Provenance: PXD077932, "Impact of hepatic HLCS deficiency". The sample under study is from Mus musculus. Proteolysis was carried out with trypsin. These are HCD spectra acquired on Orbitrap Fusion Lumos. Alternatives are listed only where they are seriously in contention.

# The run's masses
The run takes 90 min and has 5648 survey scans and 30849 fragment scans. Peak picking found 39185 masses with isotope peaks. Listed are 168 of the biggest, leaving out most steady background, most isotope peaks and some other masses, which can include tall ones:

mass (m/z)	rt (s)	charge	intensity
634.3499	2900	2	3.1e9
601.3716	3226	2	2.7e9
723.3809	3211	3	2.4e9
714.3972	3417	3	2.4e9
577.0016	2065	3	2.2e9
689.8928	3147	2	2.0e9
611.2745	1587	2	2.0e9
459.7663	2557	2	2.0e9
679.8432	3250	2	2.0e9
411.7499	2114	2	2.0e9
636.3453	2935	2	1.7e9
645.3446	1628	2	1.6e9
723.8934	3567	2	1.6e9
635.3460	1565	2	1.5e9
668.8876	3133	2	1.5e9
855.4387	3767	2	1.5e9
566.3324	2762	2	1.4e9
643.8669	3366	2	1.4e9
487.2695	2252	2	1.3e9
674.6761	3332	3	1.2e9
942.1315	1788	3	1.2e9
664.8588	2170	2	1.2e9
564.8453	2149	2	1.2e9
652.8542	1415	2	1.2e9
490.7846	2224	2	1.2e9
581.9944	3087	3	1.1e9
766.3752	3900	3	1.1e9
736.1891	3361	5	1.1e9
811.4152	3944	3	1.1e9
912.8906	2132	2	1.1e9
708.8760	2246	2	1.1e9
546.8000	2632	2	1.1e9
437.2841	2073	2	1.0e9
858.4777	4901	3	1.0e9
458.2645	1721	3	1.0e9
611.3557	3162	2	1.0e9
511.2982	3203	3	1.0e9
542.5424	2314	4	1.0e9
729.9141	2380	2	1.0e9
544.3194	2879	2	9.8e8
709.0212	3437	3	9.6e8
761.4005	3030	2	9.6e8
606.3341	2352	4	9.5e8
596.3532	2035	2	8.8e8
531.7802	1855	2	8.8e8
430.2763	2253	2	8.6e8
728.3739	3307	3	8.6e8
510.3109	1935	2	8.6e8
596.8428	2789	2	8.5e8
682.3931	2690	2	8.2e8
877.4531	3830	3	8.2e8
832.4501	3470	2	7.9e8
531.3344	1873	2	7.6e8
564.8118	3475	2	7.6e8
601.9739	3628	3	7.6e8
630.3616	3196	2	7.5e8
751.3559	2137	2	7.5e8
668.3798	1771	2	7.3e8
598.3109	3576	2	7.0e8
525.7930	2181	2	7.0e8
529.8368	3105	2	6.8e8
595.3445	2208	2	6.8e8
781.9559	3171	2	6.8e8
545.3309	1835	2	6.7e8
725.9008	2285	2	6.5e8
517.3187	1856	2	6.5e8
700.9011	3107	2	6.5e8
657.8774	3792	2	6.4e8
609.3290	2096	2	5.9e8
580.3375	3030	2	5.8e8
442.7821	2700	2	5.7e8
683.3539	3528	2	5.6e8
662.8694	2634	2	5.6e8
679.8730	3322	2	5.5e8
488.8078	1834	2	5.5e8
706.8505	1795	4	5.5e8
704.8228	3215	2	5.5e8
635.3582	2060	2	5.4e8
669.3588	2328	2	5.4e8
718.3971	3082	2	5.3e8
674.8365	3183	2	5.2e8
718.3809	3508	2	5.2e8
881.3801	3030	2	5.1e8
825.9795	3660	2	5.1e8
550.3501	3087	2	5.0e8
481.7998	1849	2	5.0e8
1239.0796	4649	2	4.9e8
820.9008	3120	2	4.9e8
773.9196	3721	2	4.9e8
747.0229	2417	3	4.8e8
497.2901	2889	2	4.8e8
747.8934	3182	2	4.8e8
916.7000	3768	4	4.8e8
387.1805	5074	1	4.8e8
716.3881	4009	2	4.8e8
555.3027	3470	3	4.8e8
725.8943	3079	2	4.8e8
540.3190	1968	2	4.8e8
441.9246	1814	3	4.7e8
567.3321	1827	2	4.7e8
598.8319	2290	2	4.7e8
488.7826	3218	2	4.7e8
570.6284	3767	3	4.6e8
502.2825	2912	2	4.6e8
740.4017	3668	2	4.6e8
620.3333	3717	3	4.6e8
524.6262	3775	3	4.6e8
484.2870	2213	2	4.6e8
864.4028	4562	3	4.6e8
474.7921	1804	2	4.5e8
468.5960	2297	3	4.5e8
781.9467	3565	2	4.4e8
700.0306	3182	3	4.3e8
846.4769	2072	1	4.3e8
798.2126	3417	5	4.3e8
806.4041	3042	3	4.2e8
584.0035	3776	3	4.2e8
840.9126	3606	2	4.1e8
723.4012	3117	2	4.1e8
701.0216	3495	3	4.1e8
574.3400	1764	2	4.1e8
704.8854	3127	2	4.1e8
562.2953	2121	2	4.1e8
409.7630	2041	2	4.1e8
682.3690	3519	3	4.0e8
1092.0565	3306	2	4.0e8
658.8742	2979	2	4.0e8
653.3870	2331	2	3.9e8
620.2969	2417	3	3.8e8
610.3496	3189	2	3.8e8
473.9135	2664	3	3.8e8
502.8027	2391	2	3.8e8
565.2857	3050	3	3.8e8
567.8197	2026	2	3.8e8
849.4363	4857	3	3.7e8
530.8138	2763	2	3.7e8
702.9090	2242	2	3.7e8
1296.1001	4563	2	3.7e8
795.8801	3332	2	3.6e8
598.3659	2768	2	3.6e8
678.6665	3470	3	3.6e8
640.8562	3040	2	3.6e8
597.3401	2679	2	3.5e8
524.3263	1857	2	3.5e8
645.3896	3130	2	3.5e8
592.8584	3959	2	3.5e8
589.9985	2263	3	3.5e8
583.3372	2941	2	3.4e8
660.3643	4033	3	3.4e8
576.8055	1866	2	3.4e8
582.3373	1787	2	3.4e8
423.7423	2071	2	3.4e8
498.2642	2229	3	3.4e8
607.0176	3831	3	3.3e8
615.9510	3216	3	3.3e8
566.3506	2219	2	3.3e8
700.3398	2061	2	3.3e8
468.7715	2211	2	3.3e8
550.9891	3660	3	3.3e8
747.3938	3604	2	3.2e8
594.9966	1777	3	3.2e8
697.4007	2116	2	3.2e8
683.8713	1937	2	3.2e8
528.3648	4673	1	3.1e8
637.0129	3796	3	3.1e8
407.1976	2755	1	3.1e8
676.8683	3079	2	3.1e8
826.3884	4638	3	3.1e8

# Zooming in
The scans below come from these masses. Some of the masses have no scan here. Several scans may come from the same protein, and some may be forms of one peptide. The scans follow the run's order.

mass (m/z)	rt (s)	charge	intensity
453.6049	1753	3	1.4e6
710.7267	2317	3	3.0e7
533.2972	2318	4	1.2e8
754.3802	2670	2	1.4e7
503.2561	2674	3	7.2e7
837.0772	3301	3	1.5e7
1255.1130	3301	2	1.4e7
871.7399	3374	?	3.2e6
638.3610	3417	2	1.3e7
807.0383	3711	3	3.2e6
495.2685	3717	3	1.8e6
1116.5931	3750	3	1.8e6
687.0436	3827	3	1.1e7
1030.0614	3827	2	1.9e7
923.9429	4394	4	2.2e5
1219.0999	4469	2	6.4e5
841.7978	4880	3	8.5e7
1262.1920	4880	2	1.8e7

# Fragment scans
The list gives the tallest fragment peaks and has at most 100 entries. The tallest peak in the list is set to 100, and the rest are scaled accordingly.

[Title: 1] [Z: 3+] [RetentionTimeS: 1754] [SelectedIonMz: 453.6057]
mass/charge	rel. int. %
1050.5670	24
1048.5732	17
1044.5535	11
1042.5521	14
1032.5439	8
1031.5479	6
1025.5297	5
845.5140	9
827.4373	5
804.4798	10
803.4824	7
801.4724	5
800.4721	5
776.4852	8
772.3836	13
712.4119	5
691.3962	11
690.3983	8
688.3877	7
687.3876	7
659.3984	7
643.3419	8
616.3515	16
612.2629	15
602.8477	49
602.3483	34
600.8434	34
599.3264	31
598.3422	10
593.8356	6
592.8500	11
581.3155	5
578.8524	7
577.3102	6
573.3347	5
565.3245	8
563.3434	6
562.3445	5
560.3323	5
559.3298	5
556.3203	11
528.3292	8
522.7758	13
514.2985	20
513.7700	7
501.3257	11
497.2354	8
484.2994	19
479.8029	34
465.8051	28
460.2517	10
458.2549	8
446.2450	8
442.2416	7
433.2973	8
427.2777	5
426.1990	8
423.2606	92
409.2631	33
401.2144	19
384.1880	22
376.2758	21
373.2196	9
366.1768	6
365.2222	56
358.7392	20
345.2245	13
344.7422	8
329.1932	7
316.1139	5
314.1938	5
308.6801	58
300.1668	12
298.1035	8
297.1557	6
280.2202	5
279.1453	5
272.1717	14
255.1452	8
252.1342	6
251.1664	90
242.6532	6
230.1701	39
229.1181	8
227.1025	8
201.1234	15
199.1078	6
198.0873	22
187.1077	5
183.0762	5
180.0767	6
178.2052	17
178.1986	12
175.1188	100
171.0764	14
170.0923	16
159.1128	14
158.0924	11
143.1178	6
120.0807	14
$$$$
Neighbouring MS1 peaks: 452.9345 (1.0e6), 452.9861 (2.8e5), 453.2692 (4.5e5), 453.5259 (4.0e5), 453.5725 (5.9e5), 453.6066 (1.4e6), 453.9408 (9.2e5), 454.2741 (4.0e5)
Labelled peaks: 158.0924 [y1-NH3] | 175.1188 [y1] | 230.1701 [whole tag] | 358.7392 [b2²⁺] | 384.1880 [y3-NH3] | 401.2144 [y3] | 423.2606 [b3²⁺] | 479.8029 [b4²⁺] | 514.2985 [y4] | 528.3292 [b5²⁺] | 592.8500 [b6²⁺] | 643.3419 [y5] | 772.3836 [y6] | 845.5140 [b3]
Ranked matches:
1) (tmt)-K(tmt)EEIPER (99%)

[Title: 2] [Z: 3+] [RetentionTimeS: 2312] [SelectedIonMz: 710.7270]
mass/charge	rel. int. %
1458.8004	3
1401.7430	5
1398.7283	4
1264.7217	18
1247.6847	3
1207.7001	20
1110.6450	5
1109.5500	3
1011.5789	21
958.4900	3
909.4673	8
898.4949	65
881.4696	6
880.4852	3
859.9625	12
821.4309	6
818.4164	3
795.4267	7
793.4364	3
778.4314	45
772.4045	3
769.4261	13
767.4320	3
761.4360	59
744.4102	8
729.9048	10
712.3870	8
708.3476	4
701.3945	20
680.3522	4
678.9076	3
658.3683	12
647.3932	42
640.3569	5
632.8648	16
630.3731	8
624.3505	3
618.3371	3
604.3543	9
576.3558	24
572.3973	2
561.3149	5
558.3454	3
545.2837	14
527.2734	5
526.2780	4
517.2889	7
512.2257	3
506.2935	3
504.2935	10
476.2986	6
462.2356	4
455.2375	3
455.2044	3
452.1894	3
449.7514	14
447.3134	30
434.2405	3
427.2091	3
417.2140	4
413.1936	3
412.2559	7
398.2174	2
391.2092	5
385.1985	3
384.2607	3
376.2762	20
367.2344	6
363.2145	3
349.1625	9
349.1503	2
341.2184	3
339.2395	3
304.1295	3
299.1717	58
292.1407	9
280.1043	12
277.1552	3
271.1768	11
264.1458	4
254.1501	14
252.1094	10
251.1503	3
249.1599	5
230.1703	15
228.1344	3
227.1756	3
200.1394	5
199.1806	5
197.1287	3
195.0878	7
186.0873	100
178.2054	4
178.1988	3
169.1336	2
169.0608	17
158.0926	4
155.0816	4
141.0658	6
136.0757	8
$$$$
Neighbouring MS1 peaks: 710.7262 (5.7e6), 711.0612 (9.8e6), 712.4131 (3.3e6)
Labelled peaks: 136.0757 [immonium Y] | 155.0816 [internal PG] | 158.0926 [a2] | 169.0608 [b2-NH3] | 169.1336 [internal PV-CO] | 186.0873 [b2] | 195.0878 [internal GH] | 197.1287 [internal PV] | 199.1806 [internal II-CO] | 200.1394 [internal NI-CO] | 227.1756 [internal II] | 228.1344 [internal NI] | 230.1703 [whole tag] | 249.1599 [internal IY-CO] | 251.1503 [internal IH] | 252.1094 [internal HN] | 254.1501 [internal GPV] | 271.1768 [a3] | 277.1552 [internal IY] | 292.1407 [internal PGH] | 299.1717 [b3] | 341.2184 [internal NII] | 349.1625 [internal PGHG] | 367.2344 [internal GPVI] | 376.2762 [y1] | 384.2607 [a4] | 391.2092 [internal HGPV] | 412.2559 [b4] | 447.3134 [y2] | 449.7514 [y6²⁺] | 452.1894 [internal HNAE] | 455.2044 [internal YPGH] | 462.2356 [b9²⁺] | 506.2935 [y7²⁺] | 545.2837 [internal PGHGPV] | 558.3454 [y3-H2O] | 561.3149 [internal PVIHN] | 576.3558 [y3] | 604.3543 [y9²⁺] | 624.3505 [y10-NH3²⁺] | 632.8648 [y10²⁺] | 647.3932 [y4] | 701.3945 [y11²⁺] | 729.9048 [y12²⁺] | 744.4102 [y5-NH3] | 761.4360 [y5] | 769.4261 [y13-H2O²⁺] | 778.4314 [y13²⁺] | 859.9625 [y14²⁺] | 880.4852 [y6-H2O] | 881.4696 [y6-NH3] | 898.4949 [y6] | 1011.5789 [y7] | 1110.6450 [y8] | 1207.7001 [y9] | 1247.6847 [y10-NH3] | 1264.7217 [y10] | 1458.8004 [y12]
Ranked matches:
1) ANIIYPGHGPVIHNAEAK(tmt) (99%)

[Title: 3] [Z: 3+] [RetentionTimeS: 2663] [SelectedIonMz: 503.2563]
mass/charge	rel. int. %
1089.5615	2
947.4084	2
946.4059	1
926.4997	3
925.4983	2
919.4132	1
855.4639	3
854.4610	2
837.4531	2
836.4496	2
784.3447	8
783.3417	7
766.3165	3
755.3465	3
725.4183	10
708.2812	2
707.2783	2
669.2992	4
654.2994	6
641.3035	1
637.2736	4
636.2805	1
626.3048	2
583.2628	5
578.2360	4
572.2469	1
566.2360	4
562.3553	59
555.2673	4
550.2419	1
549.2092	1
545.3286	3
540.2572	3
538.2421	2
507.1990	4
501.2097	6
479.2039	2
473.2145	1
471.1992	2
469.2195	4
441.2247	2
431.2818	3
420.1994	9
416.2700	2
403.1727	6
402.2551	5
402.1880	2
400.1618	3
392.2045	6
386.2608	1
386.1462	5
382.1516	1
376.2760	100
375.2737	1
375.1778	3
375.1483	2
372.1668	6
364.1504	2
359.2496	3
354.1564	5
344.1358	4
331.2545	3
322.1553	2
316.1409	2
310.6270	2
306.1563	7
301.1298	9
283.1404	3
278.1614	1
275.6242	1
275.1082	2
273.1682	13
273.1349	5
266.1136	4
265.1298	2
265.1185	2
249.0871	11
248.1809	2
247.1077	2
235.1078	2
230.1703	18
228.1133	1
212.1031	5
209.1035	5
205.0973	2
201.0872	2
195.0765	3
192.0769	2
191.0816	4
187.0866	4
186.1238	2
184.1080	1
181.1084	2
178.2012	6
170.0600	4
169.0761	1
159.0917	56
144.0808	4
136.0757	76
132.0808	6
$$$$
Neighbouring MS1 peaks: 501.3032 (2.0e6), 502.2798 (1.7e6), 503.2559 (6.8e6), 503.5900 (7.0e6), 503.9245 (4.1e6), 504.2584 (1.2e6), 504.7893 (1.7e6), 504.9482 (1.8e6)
Labelled peaks: 136.0757 [immonium Y] | 159.0917 [immonium W] | 181.1084 [internal AH-CO] | 184.1080 [a2] | 195.0765 [b2-NH3] | 201.0872 [internal AE] | 209.1035 [internal AH] | 212.1031 [b2] | 230.1703 [whole tag] | 235.1078 [internal YA] | 265.1298 [b3-H2O] | 266.1136 [b3-NH3] | 273.1349 [internal HY-CO] | 273.1682 [y2-NH3²⁺] | 283.1404 [b3] | 301.1298 [internal HY] | 306.1563 [internal PAH] | 359.2496 [y1-NH3] | 364.1504 [internal YAE] | 372.1668 [internal AHY] | 376.2760 [y1] | 392.2045 [a4] | 402.1880 [b4-H2O] | 403.1727 [b4-NH3] | 420.1994 [b4] | 469.2195 [internal PAHY] | 501.2097 [internal HYAE] | 540.2572 [internal PAHYA] | 545.3286 [y2-NH3] | 555.2673 [a5] | 562.3553 [y2] | 566.2360 [b5-NH3] | 583.2628 [b5] | 626.3048 [a6] | 637.2736 [b6-NH3] | 654.2994 [b6] | 669.2992 [internal PAHYAE] | 725.4183 [y3] | 755.3465 [a7] | 766.3165 [b7-NH3] | 783.3417 [b7] | 836.4496 [y4-H2O] | 854.4610 [y4] | 925.4983 [y5] | 946.4059 [b8]
Ranked matches:
1) NPAHYAEYWK(tmt) (99%)

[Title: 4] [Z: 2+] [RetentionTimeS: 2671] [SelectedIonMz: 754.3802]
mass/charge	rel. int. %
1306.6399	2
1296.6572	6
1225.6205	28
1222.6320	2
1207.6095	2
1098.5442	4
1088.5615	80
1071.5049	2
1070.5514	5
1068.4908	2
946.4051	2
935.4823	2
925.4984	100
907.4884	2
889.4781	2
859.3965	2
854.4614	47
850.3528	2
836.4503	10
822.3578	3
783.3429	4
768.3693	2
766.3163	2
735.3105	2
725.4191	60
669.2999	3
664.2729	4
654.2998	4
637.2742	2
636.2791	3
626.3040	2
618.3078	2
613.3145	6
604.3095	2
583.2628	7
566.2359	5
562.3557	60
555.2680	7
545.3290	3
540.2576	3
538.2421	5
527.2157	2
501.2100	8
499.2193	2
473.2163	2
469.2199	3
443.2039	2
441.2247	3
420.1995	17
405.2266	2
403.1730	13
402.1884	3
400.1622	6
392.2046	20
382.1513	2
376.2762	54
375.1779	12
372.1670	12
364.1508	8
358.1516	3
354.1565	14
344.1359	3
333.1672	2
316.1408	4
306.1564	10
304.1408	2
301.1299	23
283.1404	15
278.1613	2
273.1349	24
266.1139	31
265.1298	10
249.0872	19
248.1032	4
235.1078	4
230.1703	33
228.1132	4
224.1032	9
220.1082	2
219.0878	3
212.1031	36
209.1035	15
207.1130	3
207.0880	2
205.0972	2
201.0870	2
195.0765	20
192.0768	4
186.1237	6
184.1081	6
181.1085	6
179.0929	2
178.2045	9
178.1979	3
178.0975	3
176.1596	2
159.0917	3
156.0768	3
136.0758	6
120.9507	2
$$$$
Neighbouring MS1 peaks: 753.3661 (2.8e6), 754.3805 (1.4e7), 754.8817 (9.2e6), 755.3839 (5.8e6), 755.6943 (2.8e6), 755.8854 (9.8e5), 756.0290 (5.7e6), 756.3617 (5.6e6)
The same neutral mass as scan 3, in a different charge state and at about the same time. The peaks in common include that scan's b6, b7, b8, y1, y2, y3, y4 and y5.
Labelled peaks: 136.0758 [immonium Y] | 159.0917 [immonium W] | 181.1085 [internal AH-CO] | 184.1081 [a2] | 195.0765 [b2-NH3] | 201.0870 [internal AE] | 207.1130 [internal YA-CO] | 209.1035 [internal AH] | 212.1031 [b2] | 230.1703 [whole tag] | 235.1078 [internal YA] | 265.1298 [b3-H2O] | 266.1139 [b3-NH3] | 273.1349 [internal HY-CO] | 283.1404 [b3] | 301.1299 [internal HY] | 306.1564 [internal PAH] | 364.1508 [internal YAE] | 372.1670 [internal AHY] | 376.2762 [y1] | 392.2046 [a4] | 402.1884 [b4-H2O] | 403.1730 [b4-NH3] | 420.1995 [b4] | 443.2039 [internal AHYA] | 469.2199 [internal PAHY] | 501.2100 [internal HYAE] | 527.2157 [internal YAEY] | 540.2576 [internal PAHYA] | 545.3290 [y2-NH3] | 555.2680 [a5] | 562.3557 [y2] | 566.2359 [b5-NH3] | 583.2628 [b5] | 604.3095 [y7-H2O²⁺] | 613.3145 [y7²⁺] | 626.3040 [a6] | 637.2742 [b6-NH3] | 654.2998 [b6] | 669.2999 [internal PAHYAE] | 725.4191 [y3] | 766.3163 [b7-NH3] | 783.3429 [b7] | 836.4503 [y4-H2O] | 854.4614 [y4] | 907.4884 [y5-H2O] | 925.4984 [y5] | 946.4051 [b8] | 1070.5514 [y6-H2O] | 1088.5615 [y6] | 1207.6095 [y7-H2O] | 1225.6205 [y7] | 1296.6572 [y8]
Ranked matches:
1) NPAHYAEYWK(tmt) (99%)

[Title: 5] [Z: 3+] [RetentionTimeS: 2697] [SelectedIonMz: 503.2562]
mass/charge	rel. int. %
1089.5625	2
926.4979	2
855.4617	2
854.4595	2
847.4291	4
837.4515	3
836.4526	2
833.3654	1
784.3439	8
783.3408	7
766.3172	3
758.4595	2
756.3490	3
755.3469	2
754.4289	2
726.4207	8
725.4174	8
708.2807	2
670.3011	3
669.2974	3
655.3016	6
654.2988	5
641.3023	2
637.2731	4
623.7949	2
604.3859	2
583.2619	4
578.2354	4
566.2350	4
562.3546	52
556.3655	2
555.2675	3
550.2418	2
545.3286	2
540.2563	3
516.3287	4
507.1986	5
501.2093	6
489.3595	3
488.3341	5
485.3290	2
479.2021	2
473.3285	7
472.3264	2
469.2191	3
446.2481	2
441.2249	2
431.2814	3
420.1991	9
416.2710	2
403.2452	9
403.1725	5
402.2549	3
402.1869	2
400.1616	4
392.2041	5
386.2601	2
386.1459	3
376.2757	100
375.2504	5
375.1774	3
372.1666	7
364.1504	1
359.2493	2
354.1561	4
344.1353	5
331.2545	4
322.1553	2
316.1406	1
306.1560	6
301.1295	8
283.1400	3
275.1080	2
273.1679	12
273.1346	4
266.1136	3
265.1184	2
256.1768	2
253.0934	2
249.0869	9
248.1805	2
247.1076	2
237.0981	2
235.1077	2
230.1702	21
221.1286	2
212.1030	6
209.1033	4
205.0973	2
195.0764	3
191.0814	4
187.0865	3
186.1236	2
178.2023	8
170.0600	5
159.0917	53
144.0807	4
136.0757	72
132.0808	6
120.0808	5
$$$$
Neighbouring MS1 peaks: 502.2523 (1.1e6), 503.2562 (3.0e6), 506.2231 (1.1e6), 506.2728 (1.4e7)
Same precursor as scan 3. The peaks in common include that scan's b4, b5, b6, b7, y1, y2, y3 and y4.
Labelled peaks: 136.0757 [immonium Y] | 159.0917 [immonium W] | 195.0764 [b2-NH3] | 209.1033 [internal AH] | 212.1030 [b2] | 230.1702 [whole tag] | 235.1077 [internal YA] | 266.1136 [b3-NH3] | 273.1346 [internal HY-CO] | 273.1679 [y2-NH3²⁺] | 283.1400 [b3] | 301.1295 [internal HY] | 306.1560 [internal PAH] | 359.2493 [y1-NH3] | 364.1504 [internal YAE] | 372.1666 [internal AHY] | 376.2757 [y1] | 392.2041 [a4] | 402.1869 [b4-H2O] | 403.1725 [b4-NH3] | 420.1991 [b4] | 469.2191 [internal PAHY] | 501.2093 [internal HYAE] | 540.2563 [internal PAHYA] | 545.3286 [y2-NH3] | 555.2675 [a5] | 562.3546 [y2] | 566.2350 [b5-NH3] | 583.2619 [b5] | 637.2731 [b6-NH3] | 654.2988 [b6] | 669.2974 [internal PAHYAE] | 725.4174 [y3] | 755.3469 [a7] | 766.3172 [b7-NH3] | 783.3408 [b7] | 836.4526 [y4-H2O] | 854.4595 [y4] | 855.4617 [y4 isotope]
Ranked matches:
1) NPAHYAEYWK(tmt) (99%)

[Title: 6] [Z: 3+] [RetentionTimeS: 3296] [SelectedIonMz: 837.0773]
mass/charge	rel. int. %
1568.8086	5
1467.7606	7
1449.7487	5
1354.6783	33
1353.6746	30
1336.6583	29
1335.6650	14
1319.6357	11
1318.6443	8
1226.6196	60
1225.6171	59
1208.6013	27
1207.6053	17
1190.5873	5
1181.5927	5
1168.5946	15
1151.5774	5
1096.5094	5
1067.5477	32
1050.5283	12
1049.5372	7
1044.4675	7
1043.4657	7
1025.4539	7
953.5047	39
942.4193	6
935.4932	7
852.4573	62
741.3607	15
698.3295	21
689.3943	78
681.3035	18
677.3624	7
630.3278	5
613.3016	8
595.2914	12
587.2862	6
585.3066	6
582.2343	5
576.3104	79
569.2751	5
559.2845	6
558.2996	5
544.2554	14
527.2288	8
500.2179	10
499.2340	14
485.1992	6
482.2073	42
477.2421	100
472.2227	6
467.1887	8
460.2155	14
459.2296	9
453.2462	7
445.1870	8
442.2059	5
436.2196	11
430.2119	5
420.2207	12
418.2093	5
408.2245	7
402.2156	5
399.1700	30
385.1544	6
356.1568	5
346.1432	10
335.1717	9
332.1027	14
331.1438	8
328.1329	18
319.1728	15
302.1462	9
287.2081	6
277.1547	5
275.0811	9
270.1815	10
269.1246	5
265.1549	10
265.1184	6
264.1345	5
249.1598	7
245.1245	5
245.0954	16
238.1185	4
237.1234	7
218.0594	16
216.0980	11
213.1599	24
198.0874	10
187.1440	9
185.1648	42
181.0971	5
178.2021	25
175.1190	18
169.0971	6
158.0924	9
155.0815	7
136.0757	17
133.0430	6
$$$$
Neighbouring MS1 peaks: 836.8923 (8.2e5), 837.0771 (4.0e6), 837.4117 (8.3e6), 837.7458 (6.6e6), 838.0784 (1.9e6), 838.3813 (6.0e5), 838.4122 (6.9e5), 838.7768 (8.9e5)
Labelled peaks: 133.0430 [immonium C(cam)] | 136.0757 [immonium Y] | 155.0815 [internal PG] | 158.0924 [y1-NH3] | 175.1190 [y1] | 185.1648 [a2] | 198.0874 [internal TN-H2O] | 213.1599 [b2] | 216.0980 [internal TN] | 218.0594 [internal GC(cam)] | 237.1234 [internal TY-CO] | 245.0954 [internal PM(ox)] | 245.1245 [y2-NH3] | 249.1598 [internal YL-CO] | 265.1184 [internal TY] | 269.1246 [internal NPG] | 270.1815 [b3] | 275.0811 [internal C(cam)N] | 277.1547 [internal YL] | 302.1462 [y3-NH3] | 319.1728 [y3] | 328.1329 [internal PM(ox)T-H2O] | 331.1438 [internal LGC(cam)] | 332.1027 [internal GC(cam)N] | 346.1432 [internal PM(ox)T] | 399.1700 [internal PGPM(ox)] | 402.2156 [a4] | 420.2207 [y4] | 430.2119 [b4] | 445.1870 [internal LGC(cam)N] | 459.2296 [y5-H2O] | 460.2155 [y5-NH3] | 477.2421 [y5] | 500.2179 [internal PGPM(ox)T] | 527.2288 [b5-NH3] | 544.2554 [b5] | 558.2996 [y6-H2O] | 559.2845 [y6-NH3] | 576.3104 [y6] | 587.2862 [internal PM(ox)TLQ] | 613.3016 [internal PGPM(ox)TL] | 681.3035 [b7-NH3] | 689.3943 [y7] | 698.3295 [b7] | 852.4573 [y8] | 935.4932 [y9-H2O] | 942.4193 [b9] | 953.5047 [y9] | 1025.4539 [b10-H2O] | 1043.4657 [b10] | 1044.4675 [b10 isotope] | 1049.5372 [y10-H2O] | 1050.5283 [y10-NH3] | 1067.5477 [y10] | 1151.5774 [y11-NH3] | 1168.5946 [y11] | 1207.6053 [y12-H2O] | 1208.6013 [y12-NH3] | 1225.6171 [y12] | 1226.6196 [y12 isotope] | 1335.6650 [y13-H2O] | 1336.6583 [y13-NH3] | 1353.6746 [y13] | 1354.6783 [y13 isotope]
Ranked matches:
1) VLGC(cam)NPGPM(ox)TLQGTNTYLVGTGSR (95%)

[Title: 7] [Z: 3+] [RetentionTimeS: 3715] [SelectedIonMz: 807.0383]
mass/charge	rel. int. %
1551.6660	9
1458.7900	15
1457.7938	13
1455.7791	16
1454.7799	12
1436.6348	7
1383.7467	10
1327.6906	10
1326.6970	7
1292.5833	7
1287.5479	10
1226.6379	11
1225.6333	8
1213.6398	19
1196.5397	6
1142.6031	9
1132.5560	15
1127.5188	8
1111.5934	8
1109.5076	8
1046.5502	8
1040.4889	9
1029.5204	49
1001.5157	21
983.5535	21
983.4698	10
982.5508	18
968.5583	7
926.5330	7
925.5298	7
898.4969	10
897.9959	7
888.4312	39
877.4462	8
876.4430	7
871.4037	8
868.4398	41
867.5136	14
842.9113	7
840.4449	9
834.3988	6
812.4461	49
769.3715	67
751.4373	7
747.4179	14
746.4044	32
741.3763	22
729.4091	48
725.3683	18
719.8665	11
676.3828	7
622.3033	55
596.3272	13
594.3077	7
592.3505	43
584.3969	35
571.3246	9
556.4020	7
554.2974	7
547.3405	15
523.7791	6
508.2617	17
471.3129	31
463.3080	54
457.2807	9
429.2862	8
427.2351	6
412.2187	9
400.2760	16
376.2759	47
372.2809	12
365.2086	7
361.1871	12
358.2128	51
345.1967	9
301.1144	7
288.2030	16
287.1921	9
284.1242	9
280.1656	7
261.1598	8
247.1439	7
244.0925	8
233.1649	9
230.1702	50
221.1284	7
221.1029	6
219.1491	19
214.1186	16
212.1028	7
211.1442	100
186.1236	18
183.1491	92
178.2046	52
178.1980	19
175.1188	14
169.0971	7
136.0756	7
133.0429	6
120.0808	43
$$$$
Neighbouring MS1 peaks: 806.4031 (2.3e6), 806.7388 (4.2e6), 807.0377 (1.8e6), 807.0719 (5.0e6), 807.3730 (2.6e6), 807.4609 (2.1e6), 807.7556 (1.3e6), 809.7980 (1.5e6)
Labelled peaks: 120.0808 [immonium F] | 133.0429 [immonium C(cam)] | 136.0756 [immonium Y] | 175.1188 [y1] | 230.1702 [whole tag] | 345.1967 [b1] | 361.1871 [internal NFV] | 508.2617 [b2] | 594.3077 [a3] | 596.3272 [y5] | 622.3033 [b3] | 725.3683 [y6] | 741.3763 [a4] | 769.3715 [b4] | 840.4449 [a5] | 868.4398 [b5] | 871.4037 [y7-NH3] | 888.4312 [y7] | 983.4698 [b6] | 1001.5157 [y8] | 1040.4889 [b7] | 1109.5076 [b8-H2O] | 1127.5188 [b8] | 1132.5560 [y9] | 1287.5479 [b9] | 1292.5833 [y10] | 1436.6348 [y12] | 1551.6660 [y13]
Ranked matches:
1) (tmt)-DYNFVN(deam)GSC(cam)MLYEANHVR (99%)

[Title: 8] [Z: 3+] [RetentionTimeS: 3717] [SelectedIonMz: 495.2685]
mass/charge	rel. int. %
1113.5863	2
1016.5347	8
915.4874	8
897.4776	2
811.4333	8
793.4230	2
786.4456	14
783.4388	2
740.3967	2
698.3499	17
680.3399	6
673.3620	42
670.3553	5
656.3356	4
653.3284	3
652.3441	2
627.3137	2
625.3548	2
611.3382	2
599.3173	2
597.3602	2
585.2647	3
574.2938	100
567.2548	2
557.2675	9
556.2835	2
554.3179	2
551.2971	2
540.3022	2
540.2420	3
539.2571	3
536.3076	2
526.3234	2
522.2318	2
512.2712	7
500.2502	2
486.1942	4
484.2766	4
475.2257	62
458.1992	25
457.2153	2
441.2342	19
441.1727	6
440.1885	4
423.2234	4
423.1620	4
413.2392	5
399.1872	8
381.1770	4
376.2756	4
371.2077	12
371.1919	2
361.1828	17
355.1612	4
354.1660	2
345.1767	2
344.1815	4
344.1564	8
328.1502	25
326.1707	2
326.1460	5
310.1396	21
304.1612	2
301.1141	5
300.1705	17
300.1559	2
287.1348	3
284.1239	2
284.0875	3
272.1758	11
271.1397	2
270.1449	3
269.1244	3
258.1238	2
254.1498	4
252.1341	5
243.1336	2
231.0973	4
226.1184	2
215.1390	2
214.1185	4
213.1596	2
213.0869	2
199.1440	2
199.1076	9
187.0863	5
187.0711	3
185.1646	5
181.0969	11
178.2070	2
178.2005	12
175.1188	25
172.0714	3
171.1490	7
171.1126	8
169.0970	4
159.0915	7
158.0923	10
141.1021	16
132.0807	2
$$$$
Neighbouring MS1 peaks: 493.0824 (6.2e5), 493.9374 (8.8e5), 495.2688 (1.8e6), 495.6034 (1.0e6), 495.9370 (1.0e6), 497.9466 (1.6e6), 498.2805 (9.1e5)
Labelled peaks: 141.1021 [internal AP-CO] | 158.0923 [y1-NH3] | 159.0915 [immonium W] | 169.0970 [internal AP] | 171.1126 [internal PT-CO] | 171.1490 [internal VV-CO] | 172.0714 [internal NG] | 175.1188 [y1] | 181.0969 [y3²⁺] | 185.1646 [internal LV-CO] | 187.0711 [internal GE] | 199.1076 [internal PT] | 199.1440 [internal VV] | 213.0869 [internal TE-H2O] | 213.1596 [internal LV] | 214.1185 [internal VN] | 215.1390 [internal EL-CO] | 231.0973 [internal TE] | 243.1336 [internal EL] | 252.1341 [internal APT-H2O] | 258.1238 [internal WA] | 270.1449 [internal APT] | 271.1397 [internal VNG] | 272.1758 [a2] | 287.1348 [y2-NH3] | 300.1705 [b2] | 301.1141 [internal NGE] | 304.1612 [y2] | 310.1396 [internal PTE-H2O] | 326.1707 [internal TEL-H2O] | 328.1502 [internal PTE] | 344.1564 [y3-NH3] | 344.1815 [internal TEL] | 361.1828 [y3] | 371.2077 [b3] | 399.1872 [internal APTE] | 441.2342 [internal PTEL] | 457.2153 [y4-H2O] | 458.1992 [y4-NH3] | 475.2257 [y4] | 540.3022 [internal PTELV] | 551.2971 [b5-H2O] | 556.2835 [y5-H2O] | 557.2675 [y5-NH3] | 574.2938 [y5] | 656.3356 [y6-NH3] | 670.3553 [a6] | 673.3620 [y6] | 680.3399 [b6-H2O] | 698.3499 [b6] | 783.4388 [a7] | 786.4456 [y7] | 793.4230 [b7-H2O] | 811.4333 [b7] | 897.4776 [y8-H2O] | 915.4874 [y8] | 1016.5347 [y9] | 1113.5863 [y10]
Ranked matches:
1) LWAPTELVVNGER (99%)

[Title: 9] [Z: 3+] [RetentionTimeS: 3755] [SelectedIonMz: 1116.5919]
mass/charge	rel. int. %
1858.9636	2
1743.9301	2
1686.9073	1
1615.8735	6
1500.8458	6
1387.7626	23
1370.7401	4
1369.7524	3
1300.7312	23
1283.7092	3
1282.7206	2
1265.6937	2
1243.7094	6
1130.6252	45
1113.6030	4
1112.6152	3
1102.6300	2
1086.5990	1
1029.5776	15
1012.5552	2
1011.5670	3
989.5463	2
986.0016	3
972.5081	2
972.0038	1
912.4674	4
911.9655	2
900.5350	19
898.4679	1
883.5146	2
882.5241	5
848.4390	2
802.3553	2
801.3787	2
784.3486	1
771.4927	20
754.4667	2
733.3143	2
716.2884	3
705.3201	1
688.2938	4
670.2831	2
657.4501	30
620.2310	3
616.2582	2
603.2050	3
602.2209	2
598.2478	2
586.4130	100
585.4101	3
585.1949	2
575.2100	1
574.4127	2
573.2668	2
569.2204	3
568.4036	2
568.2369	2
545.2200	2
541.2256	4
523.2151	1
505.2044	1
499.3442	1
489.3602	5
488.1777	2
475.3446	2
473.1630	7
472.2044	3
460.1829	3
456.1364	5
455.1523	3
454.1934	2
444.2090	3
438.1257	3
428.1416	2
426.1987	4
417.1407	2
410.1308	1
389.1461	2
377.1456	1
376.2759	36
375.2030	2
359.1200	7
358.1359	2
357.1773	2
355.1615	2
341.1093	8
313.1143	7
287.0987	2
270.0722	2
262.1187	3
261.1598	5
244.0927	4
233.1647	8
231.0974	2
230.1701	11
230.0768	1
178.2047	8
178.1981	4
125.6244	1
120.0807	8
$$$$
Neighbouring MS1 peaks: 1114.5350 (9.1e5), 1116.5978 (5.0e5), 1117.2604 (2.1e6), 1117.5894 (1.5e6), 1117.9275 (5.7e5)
Labelled peaks: 120.0807 [immonium F] | 230.1701 [whole tag] | 376.2759 [y1] | 475.3446 [y2] | 574.4127 [y3] | 911.9655 [b14²⁺] | 989.5463 [y7] | 1102.6300 [y8] | 1265.6937 [y9]
Ranked matches:
1) (tmt)-NPQREEIIGNGEQQFIYIENGDVVK(tmt) (90%)

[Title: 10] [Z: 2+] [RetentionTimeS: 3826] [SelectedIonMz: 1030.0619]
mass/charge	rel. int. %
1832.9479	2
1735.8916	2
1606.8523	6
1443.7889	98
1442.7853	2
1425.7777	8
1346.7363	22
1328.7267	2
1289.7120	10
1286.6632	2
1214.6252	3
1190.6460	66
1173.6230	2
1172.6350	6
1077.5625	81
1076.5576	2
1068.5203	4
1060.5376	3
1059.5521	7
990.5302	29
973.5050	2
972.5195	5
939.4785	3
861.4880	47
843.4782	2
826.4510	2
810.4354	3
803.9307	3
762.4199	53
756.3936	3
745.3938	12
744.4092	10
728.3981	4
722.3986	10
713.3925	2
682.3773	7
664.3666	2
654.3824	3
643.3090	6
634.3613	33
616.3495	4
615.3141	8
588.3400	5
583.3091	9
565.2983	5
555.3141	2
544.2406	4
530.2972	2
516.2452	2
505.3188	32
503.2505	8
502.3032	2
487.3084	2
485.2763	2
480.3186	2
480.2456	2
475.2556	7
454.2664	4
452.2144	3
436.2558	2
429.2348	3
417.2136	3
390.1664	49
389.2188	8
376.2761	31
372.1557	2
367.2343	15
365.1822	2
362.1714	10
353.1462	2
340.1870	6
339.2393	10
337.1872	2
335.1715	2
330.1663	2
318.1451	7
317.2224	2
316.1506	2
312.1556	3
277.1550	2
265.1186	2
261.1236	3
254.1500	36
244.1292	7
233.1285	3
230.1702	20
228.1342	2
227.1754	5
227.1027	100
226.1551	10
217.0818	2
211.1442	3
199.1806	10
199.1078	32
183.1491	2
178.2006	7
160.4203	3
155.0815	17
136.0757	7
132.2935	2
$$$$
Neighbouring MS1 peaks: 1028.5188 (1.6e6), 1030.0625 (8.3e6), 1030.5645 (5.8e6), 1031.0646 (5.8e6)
Labelled peaks: 136.0757 [immonium Y] | 155.0815 [internal PG] | 183.1491 [internal LP-CO] | 199.1078 [internal PE-CO] | 199.1806 [a2] | 211.1442 [internal LP] | 217.0818 [internal SE] | 227.1027 [internal PE] | 227.1754 [b2] | 228.1342 [internal VQ] | 230.1702 [whole tag] | 233.1285 [internal YP-CO] | 254.1500 [internal PGV] | 261.1236 [internal YP] | 312.1556 [internal LSE-H2O] | 316.1506 [internal SEV] | 318.1451 [internal YPG] | 330.1663 [internal LSE] | 340.1870 [internal LPE] | 367.2343 [internal PGVL] | 372.1557 [internal PEY-H2O] | 376.2761 [y1] | 390.1664 [internal PEY] | 417.2136 [internal YPGV] | 429.2348 [internal VLSE] | 454.2664 [internal PGVLS] | 487.3084 [y2-H2O] | 503.2505 [internal LPEY] | 505.3188 [y2] | 544.2406 [internal PEYPG] | 583.3091 [internal PGVLSE] | 616.3495 [y3-H2O] | 634.3613 [y3] | 643.3090 [internal PEYPGV] | 713.3925 [b6] | 722.3986 [y11²⁺] | 744.4092 [y4-H2O] | 745.3938 [y4-NH3] | 762.4199 [y4] | 803.9307 [y12²⁺] | 843.4782 [y5-H2O] | 861.4880 [y5] | 972.5195 [y6-H2O] | 990.5302 [y6] | 1059.5521 [y7-H2O] | 1060.5376 [y7-NH3] | 1077.5625 [y7] | 1172.6350 [y8-H2O] | 1173.6230 [y8-NH3] | 1190.6460 [y8] | 1289.7120 [y9] | 1328.7267 [y10-H2O] | 1346.7363 [y10] | 1443.7889 [y11] | 1606.8523 [y12] | 1735.8916 [y13] | 1832.9479 [y14]
Ranked matches:
1) LLPEYPGVLSEVQEEK(tmt) (99%)

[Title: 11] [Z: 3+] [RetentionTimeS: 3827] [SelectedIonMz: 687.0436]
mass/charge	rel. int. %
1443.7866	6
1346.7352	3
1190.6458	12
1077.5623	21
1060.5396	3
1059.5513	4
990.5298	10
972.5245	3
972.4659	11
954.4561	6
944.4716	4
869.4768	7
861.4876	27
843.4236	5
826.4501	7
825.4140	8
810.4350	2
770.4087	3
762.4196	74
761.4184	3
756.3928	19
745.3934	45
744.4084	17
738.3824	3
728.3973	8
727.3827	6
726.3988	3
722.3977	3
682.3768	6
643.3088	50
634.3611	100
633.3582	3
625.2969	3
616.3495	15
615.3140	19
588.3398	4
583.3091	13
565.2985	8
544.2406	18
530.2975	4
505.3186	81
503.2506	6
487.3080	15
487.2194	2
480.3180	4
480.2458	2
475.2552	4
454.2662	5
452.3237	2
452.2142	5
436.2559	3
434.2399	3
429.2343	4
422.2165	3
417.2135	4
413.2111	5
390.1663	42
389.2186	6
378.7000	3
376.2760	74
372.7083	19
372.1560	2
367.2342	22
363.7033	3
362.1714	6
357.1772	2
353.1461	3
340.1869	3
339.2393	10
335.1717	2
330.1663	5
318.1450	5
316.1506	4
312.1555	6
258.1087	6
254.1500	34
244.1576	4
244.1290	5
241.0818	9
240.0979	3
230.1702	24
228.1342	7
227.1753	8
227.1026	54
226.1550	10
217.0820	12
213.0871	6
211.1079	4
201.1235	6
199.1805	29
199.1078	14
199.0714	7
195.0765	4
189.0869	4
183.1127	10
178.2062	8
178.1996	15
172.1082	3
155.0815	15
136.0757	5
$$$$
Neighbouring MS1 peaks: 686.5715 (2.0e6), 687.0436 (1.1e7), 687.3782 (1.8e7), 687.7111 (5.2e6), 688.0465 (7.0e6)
Same neutral mass as scan 10, in a different charge state and at about the same time. Shared peaks include scan 10's y4, y5, y6, y7, y8, y10, y11 and y11²⁺.
Labelled peaks: 136.0757 [immonium Y] | 155.0815 [internal PG] | 183.1127 [internal LS-H2O] | 189.0869 [internal SE-CO] | 199.0714 [internal SE-H2O] | 199.1078 [internal PE-CO] | 199.1805 [a2] | 201.1235 [internal LS] | 217.0820 [internal SE] | 227.1026 [internal PE] | 227.1753 [b2] | 228.1342 [internal VQ] | 230.1702 [whole tag] | 240.0979 [internal QE-H2O] | 244.1576 [y2-H2O²⁺] | 254.1500 [internal PGV] | 258.1087 [internal QE] | 312.1555 [internal LSE-H2O] | 316.1506 [internal SEV] | 318.1450 [internal YPG] | 330.1663 [internal LSE] | 340.1869 [internal LPE] | 357.1772 [internal EVQ] | 367.2342 [internal PGVL] | 372.1560 [internal PEY-H2O] | 372.7083 [y4-H2O²⁺] | 376.2760 [y1] | 390.1663 [internal PEY] | 417.2135 [internal YPGV] | 429.2343 [internal VLSE] | 454.2662 [internal PGVLS] | 487.2194 [internal PEYP] | 487.3080 [y2-H2O] | 503.2506 [internal LPEY] | 505.3186 [y2] | 544.2406 [internal PEYPG] | 583.3091 [internal PGVLSE] | 616.3495 [y3-H2O] | 634.3611 [y3] | 643.3088 [internal PEYPGV] | 722.3977 [y11²⁺] | 744.4084 [y4-H2O] | 745.3934 [y4-NH3] | 762.4196 [y4] | 770.4087 [b7] | 861.4876 [y5] | 869.4768 [b8] | 972.5245 [y6-H2O] | 990.5298 [y6] | 1059.5513 [y7-H2O] | 1060.5396 [y7-NH3] | 1077.5623 [y7] | 1190.6458 [y8] | 1346.7352 [y10] | 1443.7866 [y11]
Ranked matches:
1) LLPEYPGVLSEVQEEK(tmt) (99%)

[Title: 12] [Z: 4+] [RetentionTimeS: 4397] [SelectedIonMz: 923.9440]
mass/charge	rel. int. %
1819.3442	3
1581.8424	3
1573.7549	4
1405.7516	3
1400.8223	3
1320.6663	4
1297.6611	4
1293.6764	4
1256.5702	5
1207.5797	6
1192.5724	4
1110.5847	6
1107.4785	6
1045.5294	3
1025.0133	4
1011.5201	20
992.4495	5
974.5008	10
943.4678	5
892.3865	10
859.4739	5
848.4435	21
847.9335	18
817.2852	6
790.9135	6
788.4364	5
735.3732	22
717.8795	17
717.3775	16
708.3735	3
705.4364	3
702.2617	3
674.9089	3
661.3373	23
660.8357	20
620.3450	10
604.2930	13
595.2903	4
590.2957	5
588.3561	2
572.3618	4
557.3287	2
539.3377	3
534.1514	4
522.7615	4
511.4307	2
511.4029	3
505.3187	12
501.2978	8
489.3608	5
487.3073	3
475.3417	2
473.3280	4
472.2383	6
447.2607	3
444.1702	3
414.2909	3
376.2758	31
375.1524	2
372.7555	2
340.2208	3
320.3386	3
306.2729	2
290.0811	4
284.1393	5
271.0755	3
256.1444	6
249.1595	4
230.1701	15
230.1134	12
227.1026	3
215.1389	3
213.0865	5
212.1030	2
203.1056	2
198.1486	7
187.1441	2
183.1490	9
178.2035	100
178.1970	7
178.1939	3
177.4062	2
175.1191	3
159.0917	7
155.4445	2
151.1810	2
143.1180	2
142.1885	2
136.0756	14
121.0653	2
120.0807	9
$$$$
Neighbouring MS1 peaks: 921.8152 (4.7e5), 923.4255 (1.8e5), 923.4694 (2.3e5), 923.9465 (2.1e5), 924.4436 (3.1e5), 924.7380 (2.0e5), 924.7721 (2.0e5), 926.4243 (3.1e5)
Labelled peaks: 120.0807 [immonium F] | 136.0756 [immonium Y] | 159.0917 [immonium W] | 230.1701 [whole tag] | 376.2758 [y1] | 444.1702 [internal PWC(cam)] | 447.2607 [internal AVYL] | 472.2383 [b6²⁺] | 487.3073 [y2-H2O] | 501.2978 [b2] | 505.3187 [y2] | 522.7615 [b7²⁺] | 534.1514 [internal C(cam)EED] | 595.2903 [b8-H2O²⁺] | 604.2930 [b8²⁺] | 620.3450 [y3] | 660.8357 [b9²⁺] | 661.3373 [b9²⁺ isotope] | 708.3735 [b10-H2O²⁺] | 717.3775 [b10²⁺] | 717.8795 [b10²⁺ isotope] | 735.3732 [y4] | 790.9135 [b11²⁺] | 817.2852 [internal PWC(cam)EED] | 847.9335 [b12²⁺] | 943.4678 [b6] | 1011.5201 [y6] | 1110.5847 [y7] | 1207.5797 [b8] | 1320.6663 [b9]
Ranked matches:
1) (tmt)-RDPETDTYILFNPWC(cam)EEDAVYLDDEK(tmt) picked at isotope +1 (99%)

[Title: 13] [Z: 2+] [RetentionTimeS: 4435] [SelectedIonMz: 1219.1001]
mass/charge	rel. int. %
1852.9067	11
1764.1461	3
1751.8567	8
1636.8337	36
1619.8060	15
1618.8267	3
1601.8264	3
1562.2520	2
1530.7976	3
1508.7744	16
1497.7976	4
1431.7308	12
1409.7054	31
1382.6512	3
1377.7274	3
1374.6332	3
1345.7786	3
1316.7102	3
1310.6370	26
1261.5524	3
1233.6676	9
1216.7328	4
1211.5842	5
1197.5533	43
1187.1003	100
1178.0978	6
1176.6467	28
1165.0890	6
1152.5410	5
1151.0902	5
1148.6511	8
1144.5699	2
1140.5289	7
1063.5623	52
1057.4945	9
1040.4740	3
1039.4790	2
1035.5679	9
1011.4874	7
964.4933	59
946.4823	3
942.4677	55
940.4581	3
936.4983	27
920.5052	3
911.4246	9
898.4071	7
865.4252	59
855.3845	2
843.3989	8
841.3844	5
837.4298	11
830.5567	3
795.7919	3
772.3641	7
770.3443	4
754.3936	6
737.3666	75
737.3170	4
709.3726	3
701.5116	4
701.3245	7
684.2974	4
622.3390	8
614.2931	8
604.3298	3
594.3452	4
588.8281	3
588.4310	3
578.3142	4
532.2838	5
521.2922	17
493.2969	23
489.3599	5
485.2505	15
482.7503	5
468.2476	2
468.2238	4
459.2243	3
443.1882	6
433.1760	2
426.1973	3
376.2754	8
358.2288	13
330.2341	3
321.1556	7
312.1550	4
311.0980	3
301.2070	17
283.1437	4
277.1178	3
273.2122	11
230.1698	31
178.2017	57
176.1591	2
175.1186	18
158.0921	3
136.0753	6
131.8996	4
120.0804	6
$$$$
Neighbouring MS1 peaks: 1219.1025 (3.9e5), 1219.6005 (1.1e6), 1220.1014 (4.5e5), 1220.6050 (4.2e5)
Labelled peaks: 120.0804 [immonium F] | 136.0753 [immonium Y] | 158.0921 [y1-NH3] | 175.1186 [y1] | 230.1698 [whole tag] | 273.2122 [a1] | 277.1178 [internal EF] | 301.2070 [b1] | 321.1556 [y2-NH3] | 330.2341 [a2] | 358.2288 [b2] | 433.1760 [internal IGM(ox)D] | 468.2238 [y3-NH3] | 485.2505 [y3] | 493.2969 [a3] | 521.2922 [b3] | 594.3452 [a4] | 604.3298 [b4-H2O] | 614.2931 [y4] | 622.3390 [b4] | 684.2974 [y5-NH3] | 701.3245 [y5] | 709.3726 [a5] | 737.3666 [b5] | 772.3641 [y6] | 837.4298 [a6] | 843.3989 [y7] | 865.4252 [b6] | 936.4983 [a7] | 942.4677 [y8] | 946.4823 [b7-H2O] | 964.4933 [b7] | 1035.5679 [a8] | 1039.4790 [y9-H2O] | 1040.4740 [y9-H2O isotope] | 1057.4945 [y9] | 1063.5623 [b8] | 1140.5289 [y10-CH4SO] | 1148.6511 [a9] | 1176.6467 [b9] | 1187.1003 [prec-CH4SO²⁺] | 1197.5533 [y11-CH4SO] | 1233.6676 [b10] | 1261.5524 [y11] | 1310.6370 [y12-CH4SO] | 1316.7102 [b11-CH4SO] | 1374.6332 [y12] | 1409.7054 [y13-CH4SO] | 1431.7308 [b12-CH4SO] | 1508.7744 [y14-CH4SO] | 1530.7976 [b13-CH4SO] | 1601.8264 [b14-CH4SO] | 1636.8337 [y15-CH4SO] | 1751.8567 [y16-CH4SO] | 1852.9067 [y17-CH4SO]
Ranked matches:
1) (tmt)-AGYTDQVVIGM(ox)DVAASEFYR (99%)

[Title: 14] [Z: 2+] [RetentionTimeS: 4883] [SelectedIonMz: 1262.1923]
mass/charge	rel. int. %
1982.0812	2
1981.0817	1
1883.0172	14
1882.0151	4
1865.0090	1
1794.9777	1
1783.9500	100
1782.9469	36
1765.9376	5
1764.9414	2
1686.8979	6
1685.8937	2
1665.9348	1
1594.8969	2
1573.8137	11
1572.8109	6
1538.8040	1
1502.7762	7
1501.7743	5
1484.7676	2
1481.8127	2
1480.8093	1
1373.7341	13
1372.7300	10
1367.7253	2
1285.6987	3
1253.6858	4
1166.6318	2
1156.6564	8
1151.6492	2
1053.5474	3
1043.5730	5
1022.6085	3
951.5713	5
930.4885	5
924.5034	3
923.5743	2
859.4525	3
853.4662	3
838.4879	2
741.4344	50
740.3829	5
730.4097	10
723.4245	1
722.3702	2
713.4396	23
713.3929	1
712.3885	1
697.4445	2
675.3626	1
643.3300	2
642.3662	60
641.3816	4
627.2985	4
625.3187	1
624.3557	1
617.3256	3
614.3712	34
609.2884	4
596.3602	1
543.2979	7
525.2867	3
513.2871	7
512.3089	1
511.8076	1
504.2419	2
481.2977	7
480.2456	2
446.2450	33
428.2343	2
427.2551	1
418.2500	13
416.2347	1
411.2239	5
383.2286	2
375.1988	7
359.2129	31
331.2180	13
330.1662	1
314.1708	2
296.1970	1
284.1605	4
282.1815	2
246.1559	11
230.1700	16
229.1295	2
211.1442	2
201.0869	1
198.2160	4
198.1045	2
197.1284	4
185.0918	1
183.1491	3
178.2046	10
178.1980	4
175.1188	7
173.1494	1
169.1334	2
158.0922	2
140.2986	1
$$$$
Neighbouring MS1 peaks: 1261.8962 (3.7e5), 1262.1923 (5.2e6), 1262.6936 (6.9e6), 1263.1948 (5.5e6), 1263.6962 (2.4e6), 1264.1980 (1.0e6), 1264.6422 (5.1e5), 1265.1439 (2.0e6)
Labelled peaks: 158.0922 [y1-NH3] | 169.1334 [internal PV-CO] | 175.1188 [y1] | 183.1491 [internal PL-CO] | 185.0918 [internal SP] | 197.1284 [internal PV] | 201.0869 [internal AE] | 211.1442 [internal PL] | 229.1295 [y2-NH3] | 230.1700 [whole tag] | 246.1559 [y2] | 282.1815 [internal PLA] | 284.1605 [internal SPV] | 296.1970 [internal PVV] | 314.1708 [internal LAE] | 330.1662 [internal SEL] | 331.2180 [a1] | 359.2129 [b1] | 375.1988 [y3] | 383.2286 [internal SPVV] | 411.2239 [internal PLAE] | 418.2500 [a2] | 427.2551 [internal ELLA] | 428.2343 [b2-H2O] | 446.2450 [b2] | 504.2419 [y4] | 525.2867 [b3-H2O] | 543.2979 [b3] | 614.3712 [a4] | 617.3256 [y5] | 624.3557 [b4-H2O] | 627.2985 [internal PLAESE] | 642.3662 [b4] | 713.4396 [a5] | 723.4245 [b5-H2O] | 730.4097 [y6] | 741.4344 [b5] | 838.4879 [b6] | 859.4525 [y7] | 923.5743 [a7] | 930.4885 [y8] | 951.5713 [b7] | 1022.6085 [b8] | 1043.5730 [y9] | 1151.6492 [b9] | 1156.6564 [y10] | 1253.6858 [prec-NH3²⁺] | 1285.6987 [y11] | 1367.7253 [b11] | 1372.7300 [y12] | 1373.7341 [y12 isotope] | 1480.8093 [b12] | 1481.8127 [b12 isotope] | 1501.7743 [y13] | 1502.7762 [y13 isotope] | 1572.8109 [y14] | 1573.8137 [y14 isotope] | 1685.8937 [y15] | 1764.9414 [y16-H2O] | 1782.9469 [y16] | 1882.0151 [y17] | 1981.0817 [y18] | 1982.0812 [y18 isotope]
Ranked matches:
1) (tmt)-ESPVVPLAESELLAEILEEAR (99%)

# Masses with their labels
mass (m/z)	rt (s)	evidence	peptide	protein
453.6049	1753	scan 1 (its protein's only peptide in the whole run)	(tmt)-K(tmt)EEIPER	Enpp5 (rests on one peptide)
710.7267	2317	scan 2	ANIIYPGHGPVIHNAEAK(tmt)	Lactb2
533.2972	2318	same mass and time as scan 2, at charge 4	ANIIYPGHGPVIHNAEAK(tmt)	Lactb2
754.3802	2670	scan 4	NPAHYAEYWK(tmt)	Eci1
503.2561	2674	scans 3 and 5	NPAHYAEYWK(tmt)	Eci1
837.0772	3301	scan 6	VLGC(cam)NPGPM(ox)TLQGTNTYLVGTGSR	Lactb2
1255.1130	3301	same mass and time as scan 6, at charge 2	VLGC(cam)NPGPM(ox)TLQGTNTYLVGTGSR	Lactb2
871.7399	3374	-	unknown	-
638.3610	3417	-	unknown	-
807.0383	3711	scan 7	(tmt)-DYNFVN(deam)GSC(cam)MLYEANHVR	Dhdh
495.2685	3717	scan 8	LWAPTELVVNGER	Dhdh
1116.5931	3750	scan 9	(tmt)-NPQREEIIGNGEQQFIYIENGDVVK(tmt)	Lactb2
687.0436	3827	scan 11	LLPEYPGVLSEVQEEK(tmt)	Dhfr
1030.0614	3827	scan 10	LLPEYPGVLSEVQEEK(tmt)	Dhfr
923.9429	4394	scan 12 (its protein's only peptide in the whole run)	(tmt)-RDPETDTYILFNPWC(cam)EEDAVYLDDEK(tmt) picked at isotope +1	F13a1 (rests on one peptide)
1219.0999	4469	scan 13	(tmt)-AGYTDQVVIGM(ox)DVAASEFYR	Eno1
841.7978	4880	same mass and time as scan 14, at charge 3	(tmt)-ESPVVPLAESELLAEILEEAR	Dhdh
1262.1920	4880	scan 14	(tmt)-ESPVVPLAESELLAEILEEAR	Dhdh

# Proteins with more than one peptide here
- Scans 2, 6 and 9: 3 peptides of Endoribonuclease LACTB2 (Lactb2, Q99KR3). These scans cover residues 18-41, 107-131 and 192-209 of its 288 residues.
- Scans 7, 8 and 14: 3 peptides of Trans-1,2-dihydrobenzene-1,2-diol dehydrogenase (Dhdh, Q9DBB8). These scans cover residues 252-264, 275-292 and 301-321 of its 333 residues.